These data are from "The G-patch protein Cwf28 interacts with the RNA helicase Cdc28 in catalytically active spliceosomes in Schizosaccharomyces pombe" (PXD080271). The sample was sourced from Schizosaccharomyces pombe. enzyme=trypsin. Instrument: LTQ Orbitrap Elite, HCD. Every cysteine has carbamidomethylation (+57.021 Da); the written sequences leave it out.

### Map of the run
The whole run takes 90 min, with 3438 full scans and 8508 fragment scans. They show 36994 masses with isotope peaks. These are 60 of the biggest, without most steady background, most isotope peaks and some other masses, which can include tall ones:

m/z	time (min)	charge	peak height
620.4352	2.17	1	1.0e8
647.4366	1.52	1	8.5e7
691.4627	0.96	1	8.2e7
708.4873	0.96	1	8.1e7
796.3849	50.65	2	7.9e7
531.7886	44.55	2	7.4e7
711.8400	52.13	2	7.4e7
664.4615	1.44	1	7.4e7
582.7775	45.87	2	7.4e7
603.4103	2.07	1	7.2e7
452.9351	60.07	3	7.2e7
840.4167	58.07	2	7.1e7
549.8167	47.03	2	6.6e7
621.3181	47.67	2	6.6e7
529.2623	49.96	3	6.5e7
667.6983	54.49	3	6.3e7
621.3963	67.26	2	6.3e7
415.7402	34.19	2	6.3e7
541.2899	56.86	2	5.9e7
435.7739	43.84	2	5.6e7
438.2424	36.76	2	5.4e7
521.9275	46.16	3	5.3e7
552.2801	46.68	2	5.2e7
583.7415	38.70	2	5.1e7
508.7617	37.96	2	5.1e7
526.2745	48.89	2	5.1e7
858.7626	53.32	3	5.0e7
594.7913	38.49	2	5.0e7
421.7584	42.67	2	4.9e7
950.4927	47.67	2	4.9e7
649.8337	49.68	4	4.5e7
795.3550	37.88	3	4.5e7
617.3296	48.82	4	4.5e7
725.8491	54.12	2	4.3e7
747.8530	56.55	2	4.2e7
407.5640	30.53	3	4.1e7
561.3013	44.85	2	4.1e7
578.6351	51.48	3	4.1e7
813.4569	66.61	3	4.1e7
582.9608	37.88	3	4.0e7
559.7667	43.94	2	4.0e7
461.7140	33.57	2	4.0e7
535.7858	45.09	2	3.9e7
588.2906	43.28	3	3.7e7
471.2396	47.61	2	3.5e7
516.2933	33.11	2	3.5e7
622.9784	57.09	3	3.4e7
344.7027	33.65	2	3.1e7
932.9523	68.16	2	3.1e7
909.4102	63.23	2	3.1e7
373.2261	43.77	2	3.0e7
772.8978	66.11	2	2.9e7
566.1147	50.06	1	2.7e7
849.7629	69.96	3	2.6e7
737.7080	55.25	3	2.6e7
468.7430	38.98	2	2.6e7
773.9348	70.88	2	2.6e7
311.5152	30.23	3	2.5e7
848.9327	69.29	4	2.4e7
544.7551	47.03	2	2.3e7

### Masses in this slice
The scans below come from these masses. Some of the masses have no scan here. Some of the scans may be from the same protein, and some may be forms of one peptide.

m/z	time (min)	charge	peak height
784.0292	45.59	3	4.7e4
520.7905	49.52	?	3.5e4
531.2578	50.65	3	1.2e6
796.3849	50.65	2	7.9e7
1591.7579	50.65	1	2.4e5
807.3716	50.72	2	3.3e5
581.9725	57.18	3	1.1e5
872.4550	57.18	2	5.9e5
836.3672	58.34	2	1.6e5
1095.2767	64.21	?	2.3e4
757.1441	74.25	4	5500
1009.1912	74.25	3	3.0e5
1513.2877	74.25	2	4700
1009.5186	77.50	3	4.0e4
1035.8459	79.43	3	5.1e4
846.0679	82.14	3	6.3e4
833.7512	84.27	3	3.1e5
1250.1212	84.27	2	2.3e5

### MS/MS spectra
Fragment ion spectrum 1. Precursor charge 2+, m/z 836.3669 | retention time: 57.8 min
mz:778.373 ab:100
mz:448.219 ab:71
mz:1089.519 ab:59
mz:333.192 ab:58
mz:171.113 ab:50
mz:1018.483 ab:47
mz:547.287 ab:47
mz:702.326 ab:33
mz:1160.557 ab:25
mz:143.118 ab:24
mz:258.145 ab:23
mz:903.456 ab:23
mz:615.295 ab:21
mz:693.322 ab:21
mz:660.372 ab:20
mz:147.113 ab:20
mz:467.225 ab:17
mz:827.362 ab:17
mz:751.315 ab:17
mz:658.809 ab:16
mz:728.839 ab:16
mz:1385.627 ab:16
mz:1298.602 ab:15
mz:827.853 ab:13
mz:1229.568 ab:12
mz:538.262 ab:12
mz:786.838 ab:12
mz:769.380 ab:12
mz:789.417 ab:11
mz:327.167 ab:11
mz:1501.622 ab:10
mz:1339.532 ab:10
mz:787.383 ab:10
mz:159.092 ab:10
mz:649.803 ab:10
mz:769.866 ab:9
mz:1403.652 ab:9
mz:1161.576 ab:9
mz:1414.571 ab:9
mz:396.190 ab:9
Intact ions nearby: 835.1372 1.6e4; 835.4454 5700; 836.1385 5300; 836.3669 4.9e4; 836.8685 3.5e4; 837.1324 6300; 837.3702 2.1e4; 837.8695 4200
Top candidate: VASSS(+79.97)AADNEIVDWK
Certainty: good
Runners-up: VASS(+79.97)SAADNEIVDWK (speculative)
The site of the modification is ambiguous.
Assigned peaks under the best match:
m/z 147.113: y1
m/z 333.192: y2
m/z 448.219: y3
m/z 547.287: y4
m/z 660.372: y5
m/z 789.417: y6
m/z 903.456: y7
m/z 1018.483: y8
m/z 1089.519: y9
m/z 1160.557: y10
m/z 1501.622: y13
m/z 751.315: y13^2
m/z 786.838: y14^2
m/z 171.113: b2
m/z 258.145: b3
m/z 1339.532: b13
m/z 1229.568: y11-98
m/z 615.295: y11-98^2
m/z 658.809: y12-98^2
m/z 1403.652: y13-98
m/z 702.326: y13-98^2
m/z 327.167: b4-18
m/z 143.118: a2
m/z 787.383: precursor-98^2
m/z 827.362: precursor-18^2
m/z 827.853: precursor-17^2
m/z 159.092: imm(W)

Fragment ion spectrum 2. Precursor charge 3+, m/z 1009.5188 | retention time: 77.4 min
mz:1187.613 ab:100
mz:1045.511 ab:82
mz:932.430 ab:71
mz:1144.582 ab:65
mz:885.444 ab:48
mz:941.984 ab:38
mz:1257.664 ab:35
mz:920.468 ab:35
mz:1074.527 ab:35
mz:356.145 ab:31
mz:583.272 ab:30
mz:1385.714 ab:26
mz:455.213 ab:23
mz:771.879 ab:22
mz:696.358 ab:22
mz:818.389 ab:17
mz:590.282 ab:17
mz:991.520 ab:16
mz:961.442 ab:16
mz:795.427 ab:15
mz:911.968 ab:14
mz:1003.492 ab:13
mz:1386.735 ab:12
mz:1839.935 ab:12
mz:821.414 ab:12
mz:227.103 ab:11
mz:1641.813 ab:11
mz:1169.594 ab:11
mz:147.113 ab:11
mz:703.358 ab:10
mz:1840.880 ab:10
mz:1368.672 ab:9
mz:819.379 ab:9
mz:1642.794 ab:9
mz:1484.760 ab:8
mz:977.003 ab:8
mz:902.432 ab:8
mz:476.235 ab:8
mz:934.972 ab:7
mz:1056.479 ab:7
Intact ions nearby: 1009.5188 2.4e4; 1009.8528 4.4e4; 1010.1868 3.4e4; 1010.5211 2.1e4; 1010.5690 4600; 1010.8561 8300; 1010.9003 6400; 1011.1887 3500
Top candidate: IATN(+0.98)KESTDILPEEVQLVLNDLNDDVK
Certainty: good
Runners-up: n/a
Assigned peaks:
m/z 147.113: y1
m/z 476.235: y4
m/z 590.282: y5
m/z 703.358: y6
m/z 818.389: y7
m/z 932.430: y8
m/z 1045.511: y9
m/z 1144.582: y10
m/z 1257.664: y11
m/z 1385.714: y12
m/z 1839.935: y16
m/z 920.468: y16^2
m/z 977.003: y17^2
m/z 961.442: b9
m/z 1074.527: b10
m/z 1187.613: b11
m/z 771.879: b14^2
m/z 1641.813: b15
m/z 821.414: b15^2
m/z 885.444: b16^2
m/z 941.984: b17^2
m/z 991.520: b18^2
m/z 911.968: y16-17^2
m/z 1169.594: b11-18
m/z 227.103: int. PE
m/z 356.145: int. PEE
m/z 455.213: int. PEEV
m/z 583.272: int. PEEVQ
m/z 696.358: int. PEEVQL

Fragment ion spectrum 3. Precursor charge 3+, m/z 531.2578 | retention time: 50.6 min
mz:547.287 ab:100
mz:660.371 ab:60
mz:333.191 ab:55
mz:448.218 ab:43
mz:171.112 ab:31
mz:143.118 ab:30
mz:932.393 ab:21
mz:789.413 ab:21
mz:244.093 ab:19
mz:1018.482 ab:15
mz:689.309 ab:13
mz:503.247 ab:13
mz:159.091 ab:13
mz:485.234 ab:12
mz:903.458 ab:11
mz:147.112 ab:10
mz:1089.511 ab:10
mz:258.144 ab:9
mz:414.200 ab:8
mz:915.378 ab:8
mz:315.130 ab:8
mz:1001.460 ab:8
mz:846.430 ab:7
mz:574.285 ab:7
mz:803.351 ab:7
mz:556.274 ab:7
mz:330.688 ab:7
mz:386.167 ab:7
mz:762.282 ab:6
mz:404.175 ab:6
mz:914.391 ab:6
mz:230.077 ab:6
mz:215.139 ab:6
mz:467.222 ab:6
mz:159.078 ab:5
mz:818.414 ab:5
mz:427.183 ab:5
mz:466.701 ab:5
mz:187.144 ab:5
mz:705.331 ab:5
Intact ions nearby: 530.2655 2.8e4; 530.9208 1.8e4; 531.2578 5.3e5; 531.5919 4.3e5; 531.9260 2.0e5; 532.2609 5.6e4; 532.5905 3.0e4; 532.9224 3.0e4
Against scan 1, the neutral mass is about 79.97 Da lighter. Shared peaks include that scan's y2, y3, y4, y5, y6, y7, y8 and y9.
Top candidate: VASSSAADNEIVDWK
Certainty: firm
Runners-up: n/a
Assigned peaks:
m/z 147.112: y1
m/z 333.191: y2
m/z 448.218: y3
m/z 547.287: y4
m/z 660.371: y5
m/z 330.688: y5^2
m/z 789.413: y6
m/z 903.458: y7
m/z 1018.482: y8
m/z 1089.511: y9
m/z 171.112: b2
m/z 258.144: b3
m/z 503.247: b6
m/z 574.285: b7
m/z 689.309: b8
m/z 803.351: b9
m/z 932.393: b10
m/z 1001.460: y8-17
m/z 414.200: b5-18
m/z 485.234: b6-18
m/z 556.274: b7-18
m/z 914.391: b10-18
m/z 143.118: a2
m/z 159.078: int. AS
m/z 230.077: int. DN
m/z 244.093: int. NE
m/z 159.091: imm(W)

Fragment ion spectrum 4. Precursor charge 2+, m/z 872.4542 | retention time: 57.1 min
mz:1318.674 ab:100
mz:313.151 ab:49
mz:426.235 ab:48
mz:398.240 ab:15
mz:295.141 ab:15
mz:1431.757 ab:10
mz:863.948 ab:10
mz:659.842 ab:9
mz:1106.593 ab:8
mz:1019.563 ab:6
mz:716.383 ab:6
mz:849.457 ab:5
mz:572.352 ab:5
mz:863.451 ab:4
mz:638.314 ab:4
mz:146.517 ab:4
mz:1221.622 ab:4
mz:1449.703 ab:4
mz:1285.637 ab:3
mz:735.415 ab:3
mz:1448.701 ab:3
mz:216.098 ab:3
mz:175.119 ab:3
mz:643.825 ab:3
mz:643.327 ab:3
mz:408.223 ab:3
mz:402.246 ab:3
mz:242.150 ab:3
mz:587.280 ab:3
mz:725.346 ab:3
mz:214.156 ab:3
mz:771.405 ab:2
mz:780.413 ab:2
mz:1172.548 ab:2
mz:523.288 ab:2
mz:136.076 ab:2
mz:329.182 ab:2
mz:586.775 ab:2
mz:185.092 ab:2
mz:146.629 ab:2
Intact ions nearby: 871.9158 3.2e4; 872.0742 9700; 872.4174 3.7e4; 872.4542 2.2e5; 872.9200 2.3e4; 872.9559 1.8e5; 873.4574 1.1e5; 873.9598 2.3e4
Top candidate: PSQLPDSGLNYGLNIR
Certainty: firm
Runners-up: n/a
Assigned peaks:
m/z 175.119: y1
m/z 402.246: y3
m/z 572.352: y5
m/z 735.415: y6
m/z 849.457: y7
m/z 1019.563: y9
m/z 1106.593: y10
m/z 1221.622: y11
m/z 1318.674: y12
m/z 659.842: y12^2
m/z 1431.757: y13
m/z 716.383: y13^2
m/z 780.413: y14^2
m/z 185.092: b2
m/z 313.151: b3
m/z 426.235: b4
m/z 523.288: b5
m/z 638.314: b6
m/z 725.346: b7
m/z 1172.548: b11
m/z 771.405: y14-18^2
m/z 295.141: b3-18
m/z 408.223: b4-18
m/z 398.240: a4
m/z 863.451: precursor-18^2
m/z 863.948: precursor-17^2
m/z 214.156: int. QL-28
m/z 216.098: int. SQ
m/z 242.150: int. QL
m/z 329.182: int. SQL
m/z 136.076: imm(Y)

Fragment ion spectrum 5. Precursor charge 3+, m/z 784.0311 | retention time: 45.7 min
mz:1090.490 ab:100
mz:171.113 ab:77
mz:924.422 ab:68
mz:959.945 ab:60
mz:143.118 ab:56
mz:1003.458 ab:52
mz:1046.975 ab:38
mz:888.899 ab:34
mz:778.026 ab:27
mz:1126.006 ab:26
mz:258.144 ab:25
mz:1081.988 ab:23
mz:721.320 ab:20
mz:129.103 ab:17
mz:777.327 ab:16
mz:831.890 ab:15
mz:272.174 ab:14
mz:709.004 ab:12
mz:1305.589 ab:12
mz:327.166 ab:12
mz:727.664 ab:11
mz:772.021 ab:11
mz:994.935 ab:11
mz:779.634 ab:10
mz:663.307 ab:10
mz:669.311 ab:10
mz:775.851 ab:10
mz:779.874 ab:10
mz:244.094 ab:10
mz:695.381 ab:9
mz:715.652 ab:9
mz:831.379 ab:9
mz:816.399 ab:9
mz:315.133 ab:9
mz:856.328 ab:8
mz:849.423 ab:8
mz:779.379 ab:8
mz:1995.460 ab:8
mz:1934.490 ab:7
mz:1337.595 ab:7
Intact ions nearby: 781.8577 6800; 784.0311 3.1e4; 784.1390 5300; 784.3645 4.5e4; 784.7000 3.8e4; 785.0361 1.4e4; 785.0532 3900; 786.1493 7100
Top candidate: VASSSAADNEIVDWKAN(+0.98)NSNEK
Certainty: speculative
Runners-up: VASSSAADNEIVDWKANN(+0.98)SNEK (speculative); VASSSAADNEIVDWKANNSN(+0.98)EK (speculative)
The site of the modification is ambiguous.
Assigned peaks under the best match:
m/z 777.327: y7
m/z 1305.589: y11
m/z 831.379: y14^2
m/z 888.899: y15^2
m/z 924.422: y16^2
m/z 959.945: y17^2
m/z 1003.458: y18^2
m/z 1046.975: y19^2
m/z 1090.490: y20^2
m/z 1126.006: y21^2
m/z 171.113: b2
m/z 258.144: b3
m/z 129.103: y1-18
m/z 994.935: y18-17^2
m/z 1081.988: y20-17^2
m/z 327.166: b4-18
m/z 143.118: a2
m/z 778.026: precursor-18^3
m/z 244.094: int. NE

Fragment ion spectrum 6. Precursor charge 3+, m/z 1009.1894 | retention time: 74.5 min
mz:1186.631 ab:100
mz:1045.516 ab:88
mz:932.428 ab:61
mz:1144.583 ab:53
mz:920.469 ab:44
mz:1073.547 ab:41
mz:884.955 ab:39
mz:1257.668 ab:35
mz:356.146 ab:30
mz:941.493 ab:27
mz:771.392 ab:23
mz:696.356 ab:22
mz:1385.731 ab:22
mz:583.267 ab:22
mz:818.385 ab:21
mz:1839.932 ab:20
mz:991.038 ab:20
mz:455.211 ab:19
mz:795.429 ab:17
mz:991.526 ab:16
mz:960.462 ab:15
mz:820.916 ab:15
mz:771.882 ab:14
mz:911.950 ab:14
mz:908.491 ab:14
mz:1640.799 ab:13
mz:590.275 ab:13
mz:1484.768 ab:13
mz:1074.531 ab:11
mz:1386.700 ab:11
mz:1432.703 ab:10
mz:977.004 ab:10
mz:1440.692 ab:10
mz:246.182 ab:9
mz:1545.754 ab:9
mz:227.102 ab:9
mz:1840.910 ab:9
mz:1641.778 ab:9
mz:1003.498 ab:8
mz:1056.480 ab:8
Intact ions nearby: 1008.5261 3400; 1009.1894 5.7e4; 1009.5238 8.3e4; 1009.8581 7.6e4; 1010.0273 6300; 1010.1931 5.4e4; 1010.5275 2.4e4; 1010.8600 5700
Against scan 2, this peptide measures about 0.99 Da lighter. The peaks in common include scan 2's y8, y9, y10, y11, y12, y16, y16^2 and y17^2. Moved by the same mass, divided by the ion's charge: that scan's b9 to 960.462, b10 to 1073.547, b11 to 1186.631, b14^2 to 771.392, b15^2 to 820.916.
Top candidate: IATNKESTDILPEEVQLVLNDLNDDVK
Certainty: good
Runners-up: n/a
Assigned peaks:
m/z 246.182: y2
m/z 590.275: y5
m/z 818.385: y7
m/z 932.428: y8
m/z 1045.516: y9
m/z 1144.583: y10
m/z 1257.668: y11
m/z 1385.731: y12
m/z 1484.768: y13
m/z 1839.932: y16
m/z 920.469: y16^2
m/z 977.004: y17^2
m/z 960.462: b9
m/z 1073.547: b10
m/z 1186.631: b11
m/z 771.392: b14^2
m/z 820.916: b15^2
m/z 884.955: b16^2
m/z 941.493: b17^2
m/z 991.038: b18^2
m/z 911.950: y16-17^2
m/z 1003.498: precursor-17^3
m/z 227.102: int. PE
m/z 356.146: int. PEE
m/z 455.211: int. PEEV
m/z 583.267: int. PEEVQ
m/z 696.356: int. PEEVQL

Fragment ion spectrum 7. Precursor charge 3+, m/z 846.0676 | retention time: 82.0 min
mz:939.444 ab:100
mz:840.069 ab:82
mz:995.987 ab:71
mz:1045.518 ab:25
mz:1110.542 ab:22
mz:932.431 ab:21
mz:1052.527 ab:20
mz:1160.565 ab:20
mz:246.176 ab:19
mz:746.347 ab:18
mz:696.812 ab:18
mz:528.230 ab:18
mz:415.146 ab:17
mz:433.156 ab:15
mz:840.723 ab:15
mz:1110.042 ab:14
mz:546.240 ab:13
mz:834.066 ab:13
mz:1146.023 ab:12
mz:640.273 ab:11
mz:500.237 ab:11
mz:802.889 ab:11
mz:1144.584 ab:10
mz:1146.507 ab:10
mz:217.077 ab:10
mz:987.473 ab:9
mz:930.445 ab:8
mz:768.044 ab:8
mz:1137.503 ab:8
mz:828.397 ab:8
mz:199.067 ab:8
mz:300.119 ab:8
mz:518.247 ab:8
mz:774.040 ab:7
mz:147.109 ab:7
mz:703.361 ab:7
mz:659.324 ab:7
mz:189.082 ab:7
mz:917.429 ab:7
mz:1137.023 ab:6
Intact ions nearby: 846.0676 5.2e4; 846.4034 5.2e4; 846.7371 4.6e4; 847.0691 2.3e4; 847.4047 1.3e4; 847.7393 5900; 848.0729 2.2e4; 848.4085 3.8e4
Top candidate: ESTDILPEEVQLVLNDLNDDVK + a calcium ion in place of two protons (+37.947 Da) (site open)
Certainty: tentative
Runners-up: n/a
Assigned peaks:
m/z 703.361: y6
m/z 932.431: y8
m/z 1045.518: y9
m/z 1144.584: y10
m/z 939.444: y16^2
m/z 995.987: y17^2
m/z 1052.527: y18^2
m/z 1110.042: y19^2
m/z 1160.565: y20^2
m/z 774.040: y20^3
m/z 433.156: b4
m/z 546.240: b5
m/z 659.324: b6
m/z 930.445: y16-18^2
m/z 987.473: y17-17^2
m/z 300.119: b3-18
m/z 415.146: b4-18
m/z 528.230: b5-18
m/z 518.247: a5
m/z 840.069: precursor-18^3
m/z 1110.542: y19^2 13C

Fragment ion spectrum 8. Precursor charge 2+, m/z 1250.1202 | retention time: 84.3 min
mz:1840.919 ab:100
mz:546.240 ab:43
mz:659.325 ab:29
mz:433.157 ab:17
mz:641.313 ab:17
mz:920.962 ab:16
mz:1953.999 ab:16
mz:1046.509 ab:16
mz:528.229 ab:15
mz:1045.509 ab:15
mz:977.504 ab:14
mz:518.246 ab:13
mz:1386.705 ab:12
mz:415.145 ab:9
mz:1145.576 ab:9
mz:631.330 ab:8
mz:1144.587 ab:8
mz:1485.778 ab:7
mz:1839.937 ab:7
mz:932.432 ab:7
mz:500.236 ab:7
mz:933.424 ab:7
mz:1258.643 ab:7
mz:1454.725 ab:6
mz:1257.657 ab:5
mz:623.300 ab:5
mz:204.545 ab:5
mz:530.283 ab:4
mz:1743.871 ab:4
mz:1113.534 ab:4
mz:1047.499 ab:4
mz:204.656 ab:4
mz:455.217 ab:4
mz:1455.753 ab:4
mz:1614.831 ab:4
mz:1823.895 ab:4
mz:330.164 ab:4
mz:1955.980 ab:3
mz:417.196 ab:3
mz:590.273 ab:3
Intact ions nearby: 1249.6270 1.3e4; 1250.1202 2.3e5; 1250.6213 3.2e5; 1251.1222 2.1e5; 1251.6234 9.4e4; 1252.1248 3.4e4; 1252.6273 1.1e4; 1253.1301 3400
Against scan 2, this peptide measures about 527.31 Da lighter. The peaks in common include scan 2's y5, y8, y9 and y10.
Top candidate: ESTDILPEEVQ(+0.98)LVLNDLNDDVK
Certainty: good
Runners-up: n/a
Assigned peaks:
m/z 590.273: y5
m/z 932.432: y8
m/z 1045.509: y9
m/z 1144.587: y10
m/z 1386.705: y12
m/z 1485.778: y13
m/z 1614.831: y14
m/z 1743.871: y15
m/z 1840.919: y16
m/z 920.962: y16^2
m/z 1953.999: y17
m/z 977.504: y17^2
m/z 433.157: b4
m/z 546.240: b5
m/z 659.325: b6
m/z 1113.534: b10
m/z 1454.725: b13
m/z 1823.895: y16-17
m/z 415.145: b4-18
m/z 528.229: b5-18
m/z 641.313: b6-18
m/z 518.246: a5
m/z 631.330: a6
m/z 330.164: int. TDI
m/z 417.196: int. STDI
m/z 455.217: int. PEEV
m/z 1046.509: y9 13C

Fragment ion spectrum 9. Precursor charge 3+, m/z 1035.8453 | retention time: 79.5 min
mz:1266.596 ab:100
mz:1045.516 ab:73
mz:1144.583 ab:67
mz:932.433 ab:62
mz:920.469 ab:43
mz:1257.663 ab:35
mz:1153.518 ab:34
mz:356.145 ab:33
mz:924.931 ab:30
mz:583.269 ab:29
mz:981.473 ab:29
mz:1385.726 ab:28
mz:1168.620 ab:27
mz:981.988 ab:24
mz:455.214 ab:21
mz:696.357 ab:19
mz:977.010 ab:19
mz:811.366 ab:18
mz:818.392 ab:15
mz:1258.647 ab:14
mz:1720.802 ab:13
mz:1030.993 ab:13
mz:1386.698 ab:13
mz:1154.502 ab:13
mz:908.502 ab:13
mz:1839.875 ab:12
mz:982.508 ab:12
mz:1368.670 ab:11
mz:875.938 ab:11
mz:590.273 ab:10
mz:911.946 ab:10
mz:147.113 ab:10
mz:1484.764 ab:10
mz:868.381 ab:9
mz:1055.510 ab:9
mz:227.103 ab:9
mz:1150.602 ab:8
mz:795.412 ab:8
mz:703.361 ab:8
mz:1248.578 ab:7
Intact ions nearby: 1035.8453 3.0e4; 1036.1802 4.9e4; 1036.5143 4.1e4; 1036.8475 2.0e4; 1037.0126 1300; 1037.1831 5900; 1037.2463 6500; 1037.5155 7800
Against scan 6, the neutral mass is about 79.97 Da heavier. Shared peaks include scan 6's y7, y8, y9, y10, y11, y12, y16^2 and y17^2. Shifted by that mass, divided by the ion's charge: scan 6's b10 to 1153.518, b11 to 1266.596, b14^2 to 811.366, b16^2 to 924.931, b17^2 to 981.473.
Top candidate: IATNKES(+79.97)TDILPEEVQLVLNDLNDDVK
Certainty: fair
Runners-up: IAT(+79.97)NKESTDILPEEVQLVLNDLNDDVK (speculative); IATNKEST(+79.97)DILPEEVQLVLNDLNDDVK (speculative)
The site of the modification is ambiguous.
Assigned peaks under the best match:
m/z 147.113: y1
m/z 590.273: y5
m/z 703.361: y6
m/z 818.392: y7
m/z 932.433: y8
m/z 1045.516: y9
m/z 1144.583: y10
m/z 1257.663: y11
m/z 1385.726: y12
m/z 920.469: y16^2
m/z 977.010: y17^2
m/z 1153.518: b10
m/z 1266.596: b11
m/z 811.366: b14^2
m/z 1720.802: b15
m/z 924.931: b16^2
m/z 981.473: b17^2
m/z 911.946: y16-17^2
m/z 1168.620: b11-98
m/z 1248.578: b11-18
m/z 875.938: b16-98^2
m/z 227.103: int. PE
m/z 356.145: int. PEE
m/z 455.214: int. PEEV
m/z 583.269: int. PEEVQ
m/z 696.357: int. PEEVQL

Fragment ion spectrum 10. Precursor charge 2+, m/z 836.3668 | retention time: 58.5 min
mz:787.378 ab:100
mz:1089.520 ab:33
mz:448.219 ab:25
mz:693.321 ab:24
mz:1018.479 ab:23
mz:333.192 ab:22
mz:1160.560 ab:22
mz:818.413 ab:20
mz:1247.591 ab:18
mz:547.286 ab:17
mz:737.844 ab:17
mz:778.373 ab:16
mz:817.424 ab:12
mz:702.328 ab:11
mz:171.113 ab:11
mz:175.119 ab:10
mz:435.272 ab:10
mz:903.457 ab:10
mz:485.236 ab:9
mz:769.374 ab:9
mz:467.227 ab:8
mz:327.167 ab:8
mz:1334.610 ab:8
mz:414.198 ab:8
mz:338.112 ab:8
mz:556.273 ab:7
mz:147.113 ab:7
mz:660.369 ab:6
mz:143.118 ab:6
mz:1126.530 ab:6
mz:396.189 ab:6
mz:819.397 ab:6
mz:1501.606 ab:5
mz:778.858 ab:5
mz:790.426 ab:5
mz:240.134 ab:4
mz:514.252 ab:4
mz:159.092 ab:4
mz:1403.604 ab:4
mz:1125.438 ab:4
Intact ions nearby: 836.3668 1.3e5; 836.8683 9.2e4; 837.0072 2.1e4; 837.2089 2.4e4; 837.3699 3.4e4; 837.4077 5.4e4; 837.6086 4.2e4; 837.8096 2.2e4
Same precursor as scan 1. A modification may sit on another residue here, which would move the fragments between the two sites. The peaks in common include that scan's y3, y4, y5, y7, y8, y9, y10 and y13.
Top candidate: VAS(+79.97)SSAADNEIVDWK
Certainty: firm
Runners-up: n/a
Assigned peaks:
m/z 147.113: y1
m/z 333.192: y2
m/z 448.219: y3
m/z 547.286: y4
m/z 660.369: y5
m/z 903.457: y7
m/z 1018.479: y8
m/z 1089.520: y9
m/z 1160.560: y10
m/z 1247.591: y11
m/z 1334.610: y12
m/z 1501.606: y13
m/z 171.113: b2
m/z 338.112: b3
m/z 1125.438: b11
m/z 702.328: y13-98^2
m/z 737.844: y14-98^2
m/z 240.134: b3-98
m/z 327.167: b4-98
m/z 414.198: b5-98
m/z 485.236: b6-98
m/z 556.273: b7-98
m/z 1126.530: b12-98
m/z 143.118: a2
m/z 787.378: precursor-98^2
m/z 159.092: imm(W)

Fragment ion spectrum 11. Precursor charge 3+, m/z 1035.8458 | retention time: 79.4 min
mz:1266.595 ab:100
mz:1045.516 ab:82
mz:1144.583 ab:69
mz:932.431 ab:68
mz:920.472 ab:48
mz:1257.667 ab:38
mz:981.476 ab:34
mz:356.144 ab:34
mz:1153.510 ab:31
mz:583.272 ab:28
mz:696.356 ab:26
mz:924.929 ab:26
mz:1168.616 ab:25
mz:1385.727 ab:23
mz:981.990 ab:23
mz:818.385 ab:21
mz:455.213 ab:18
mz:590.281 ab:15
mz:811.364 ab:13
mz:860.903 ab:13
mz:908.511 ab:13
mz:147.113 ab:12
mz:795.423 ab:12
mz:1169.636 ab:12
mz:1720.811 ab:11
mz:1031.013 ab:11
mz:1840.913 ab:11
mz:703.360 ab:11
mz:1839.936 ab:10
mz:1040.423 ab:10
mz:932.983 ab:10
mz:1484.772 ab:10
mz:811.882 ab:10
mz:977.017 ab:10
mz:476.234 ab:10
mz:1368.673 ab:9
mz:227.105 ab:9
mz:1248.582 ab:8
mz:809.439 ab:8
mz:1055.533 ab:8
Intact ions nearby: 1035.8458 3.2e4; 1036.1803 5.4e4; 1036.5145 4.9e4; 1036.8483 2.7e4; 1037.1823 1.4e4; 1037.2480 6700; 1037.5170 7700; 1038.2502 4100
Against scan 6, this peptide measures about 79.97 Da heavier. The peaks in common include that scan's y8, y9, y10, y11, y12, y16, y16^2 and y17^2. Moved by the same mass, divided by the ion's charge: scan 6's b9 to 1040.423, b10 to 1153.510, b11 to 1266.595, b14^2 to 811.364, b15^2 to 860.903.
Top candidate: IATNKES(+79.97)TDILPEEVQLVLNDLNDDVK
Certainty: fair
Runners-up: IAT(+79.97)NKESTDILPEEVQLVLNDLNDDVK (speculative); IATNKEST(+79.97)DILPEEVQLVLNDLNDDVK (speculative)
The site of the modification is ambiguous.
Assigned peaks under the best match:
m/z 147.113: y1
m/z 476.234: y4
m/z 590.281: y5
m/z 703.360: y6
m/z 818.385: y7
m/z 932.431: y8
m/z 1045.516: y9
m/z 1144.583: y10
m/z 1257.667: y11
m/z 1385.727: y12
m/z 1839.936: y16
m/z 920.472: y16^2
m/z 977.017: y17^2
m/z 1040.423: b9
m/z 1153.510: b10
m/z 1266.595: b11
m/z 811.364: b14^2
m/z 1720.811: b15
m/z 860.903: b15^2
m/z 924.929: b16^2
m/z 981.476: b17^2
m/z 1031.013: b18^2
m/z 1055.533: b10-98
m/z 1168.616: b11-98
m/z 1248.582: b11-18
m/z 356.144: int. PEE
m/z 455.213: int. PEEV
m/z 583.272: int. PEEVQ
m/z 696.356: int. PEEVQL

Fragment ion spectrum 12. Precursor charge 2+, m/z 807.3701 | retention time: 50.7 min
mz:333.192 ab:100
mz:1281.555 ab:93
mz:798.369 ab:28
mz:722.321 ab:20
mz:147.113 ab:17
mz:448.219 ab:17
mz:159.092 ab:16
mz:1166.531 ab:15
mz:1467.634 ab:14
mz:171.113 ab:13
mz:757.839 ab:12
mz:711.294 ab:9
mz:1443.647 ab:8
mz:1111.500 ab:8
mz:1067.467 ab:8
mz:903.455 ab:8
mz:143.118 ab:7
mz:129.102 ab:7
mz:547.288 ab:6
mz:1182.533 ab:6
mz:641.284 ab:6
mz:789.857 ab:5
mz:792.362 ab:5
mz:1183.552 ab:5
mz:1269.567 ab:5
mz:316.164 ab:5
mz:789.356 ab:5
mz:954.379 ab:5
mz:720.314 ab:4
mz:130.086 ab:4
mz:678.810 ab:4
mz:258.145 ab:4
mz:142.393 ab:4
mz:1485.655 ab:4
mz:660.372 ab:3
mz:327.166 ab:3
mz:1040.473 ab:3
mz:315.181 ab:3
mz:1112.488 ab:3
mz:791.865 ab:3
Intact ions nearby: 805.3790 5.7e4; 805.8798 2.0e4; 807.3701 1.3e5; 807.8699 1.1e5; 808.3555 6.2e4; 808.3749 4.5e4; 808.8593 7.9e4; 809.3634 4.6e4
Against scan 3, this peptide measures about 21.97 Da heavier. Shared peaks include that scan's b2, b3, y1, y2, y3, y4, y5 and y7. Moved by the same mass: scan 3's b8 to 711.294, b10 to 954.379, y8 to 1040.473, y9 to 1111.500.
Top candidate: VASSSAADNEIVDWK plus a sodium ion in place of a proton (+21.982 Da), site not determined
Certainty: good
Runners-up: n/a
Assigned peaks:
m/z 147.113: y1
m/z 333.192: y2
m/z 448.219: y3
m/z 547.288: y4
m/z 660.372: y5
m/z 903.455: y7
m/z 1040.473: y8
m/z 1111.500: y9
m/z 1182.533: y10
m/z 1269.567: y11
m/z 678.810: y12^2
m/z 1443.647: y13
m/z 722.321: y13^2
m/z 757.839: y14^2
m/z 171.113: b2
m/z 258.145: b3
m/z 711.294: b8
m/z 954.379: b10
m/z 1067.467: b11
m/z 1166.531: b12
m/z 1281.555: b13
m/z 1467.634: b14
m/z 129.102: y1-18
m/z 130.086: y1-17
m/z 315.181: y2-18
m/z 316.164: y2-17
m/z 327.166: b4-18
m/z 143.118: a2
m/z 798.369: precursor-18^2
m/z 159.092: imm(W)

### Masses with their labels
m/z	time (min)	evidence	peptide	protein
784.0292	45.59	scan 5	VASSSAADNEIVDWKAN(+0.98)NSNEK (site uncertain)	cwf28
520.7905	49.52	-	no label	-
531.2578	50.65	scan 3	VASSSAADNEIVDWK	cwf28
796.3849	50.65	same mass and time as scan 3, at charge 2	VASSSAADNEIVDWK	cwf28
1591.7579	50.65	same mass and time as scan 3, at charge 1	VASSSAADNEIVDWK	cwf28
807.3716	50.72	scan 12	VASSSAADNEIVDWK with a sodium ion in place of a proton (+21.982 Da) (unlocalised)	cwf28
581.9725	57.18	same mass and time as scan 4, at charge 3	PSQLPDSGLNYGLNIR	cwf28
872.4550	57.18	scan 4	PSQLPDSGLNYGLNIR	cwf28
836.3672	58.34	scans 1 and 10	VAS(+79.97)SSAADNEIVDWK	cwf28
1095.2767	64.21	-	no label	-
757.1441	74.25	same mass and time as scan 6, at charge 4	IATNKESTDILPEEVQLVLNDLNDDVK	cwf28
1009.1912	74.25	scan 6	IATNKESTDILPEEVQLVLNDLNDDVK	cwf28
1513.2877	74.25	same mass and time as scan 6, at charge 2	IATNKESTDILPEEVQLVLNDLNDDVK	cwf28
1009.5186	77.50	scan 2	IATN(+0.98)KESTDILPEEVQLVLNDLNDDVK	cwf28
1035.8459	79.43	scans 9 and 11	IATNKES(+79.97)TDILPEEVQLVLNDLNDDVK (site uncertain)	cwf28
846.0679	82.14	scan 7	ESTDILPEEVQLVLNDLNDDVK with a calcium ion in place of two protons (+37.947 Da); the site is not settled (only a guess)	cwf28, if the peptide is right
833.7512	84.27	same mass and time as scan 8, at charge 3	ESTDILPEEVQ(+0.98)LVLNDLNDDVK	cwf28
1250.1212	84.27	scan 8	ESTDILPEEVQ(+0.98)LVLNDLNDDVK	cwf28

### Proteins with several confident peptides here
- Scans 1, 2, 3, 4, 5, 6, 8, 9, 10, 11 and 12: 5 peptides of Pre-mRNA-splicing factor cwf28 (cwf28, O43031). These scans cover residues 83-120 and 125-151 of its 381 residues. Scan 7 may belong here too.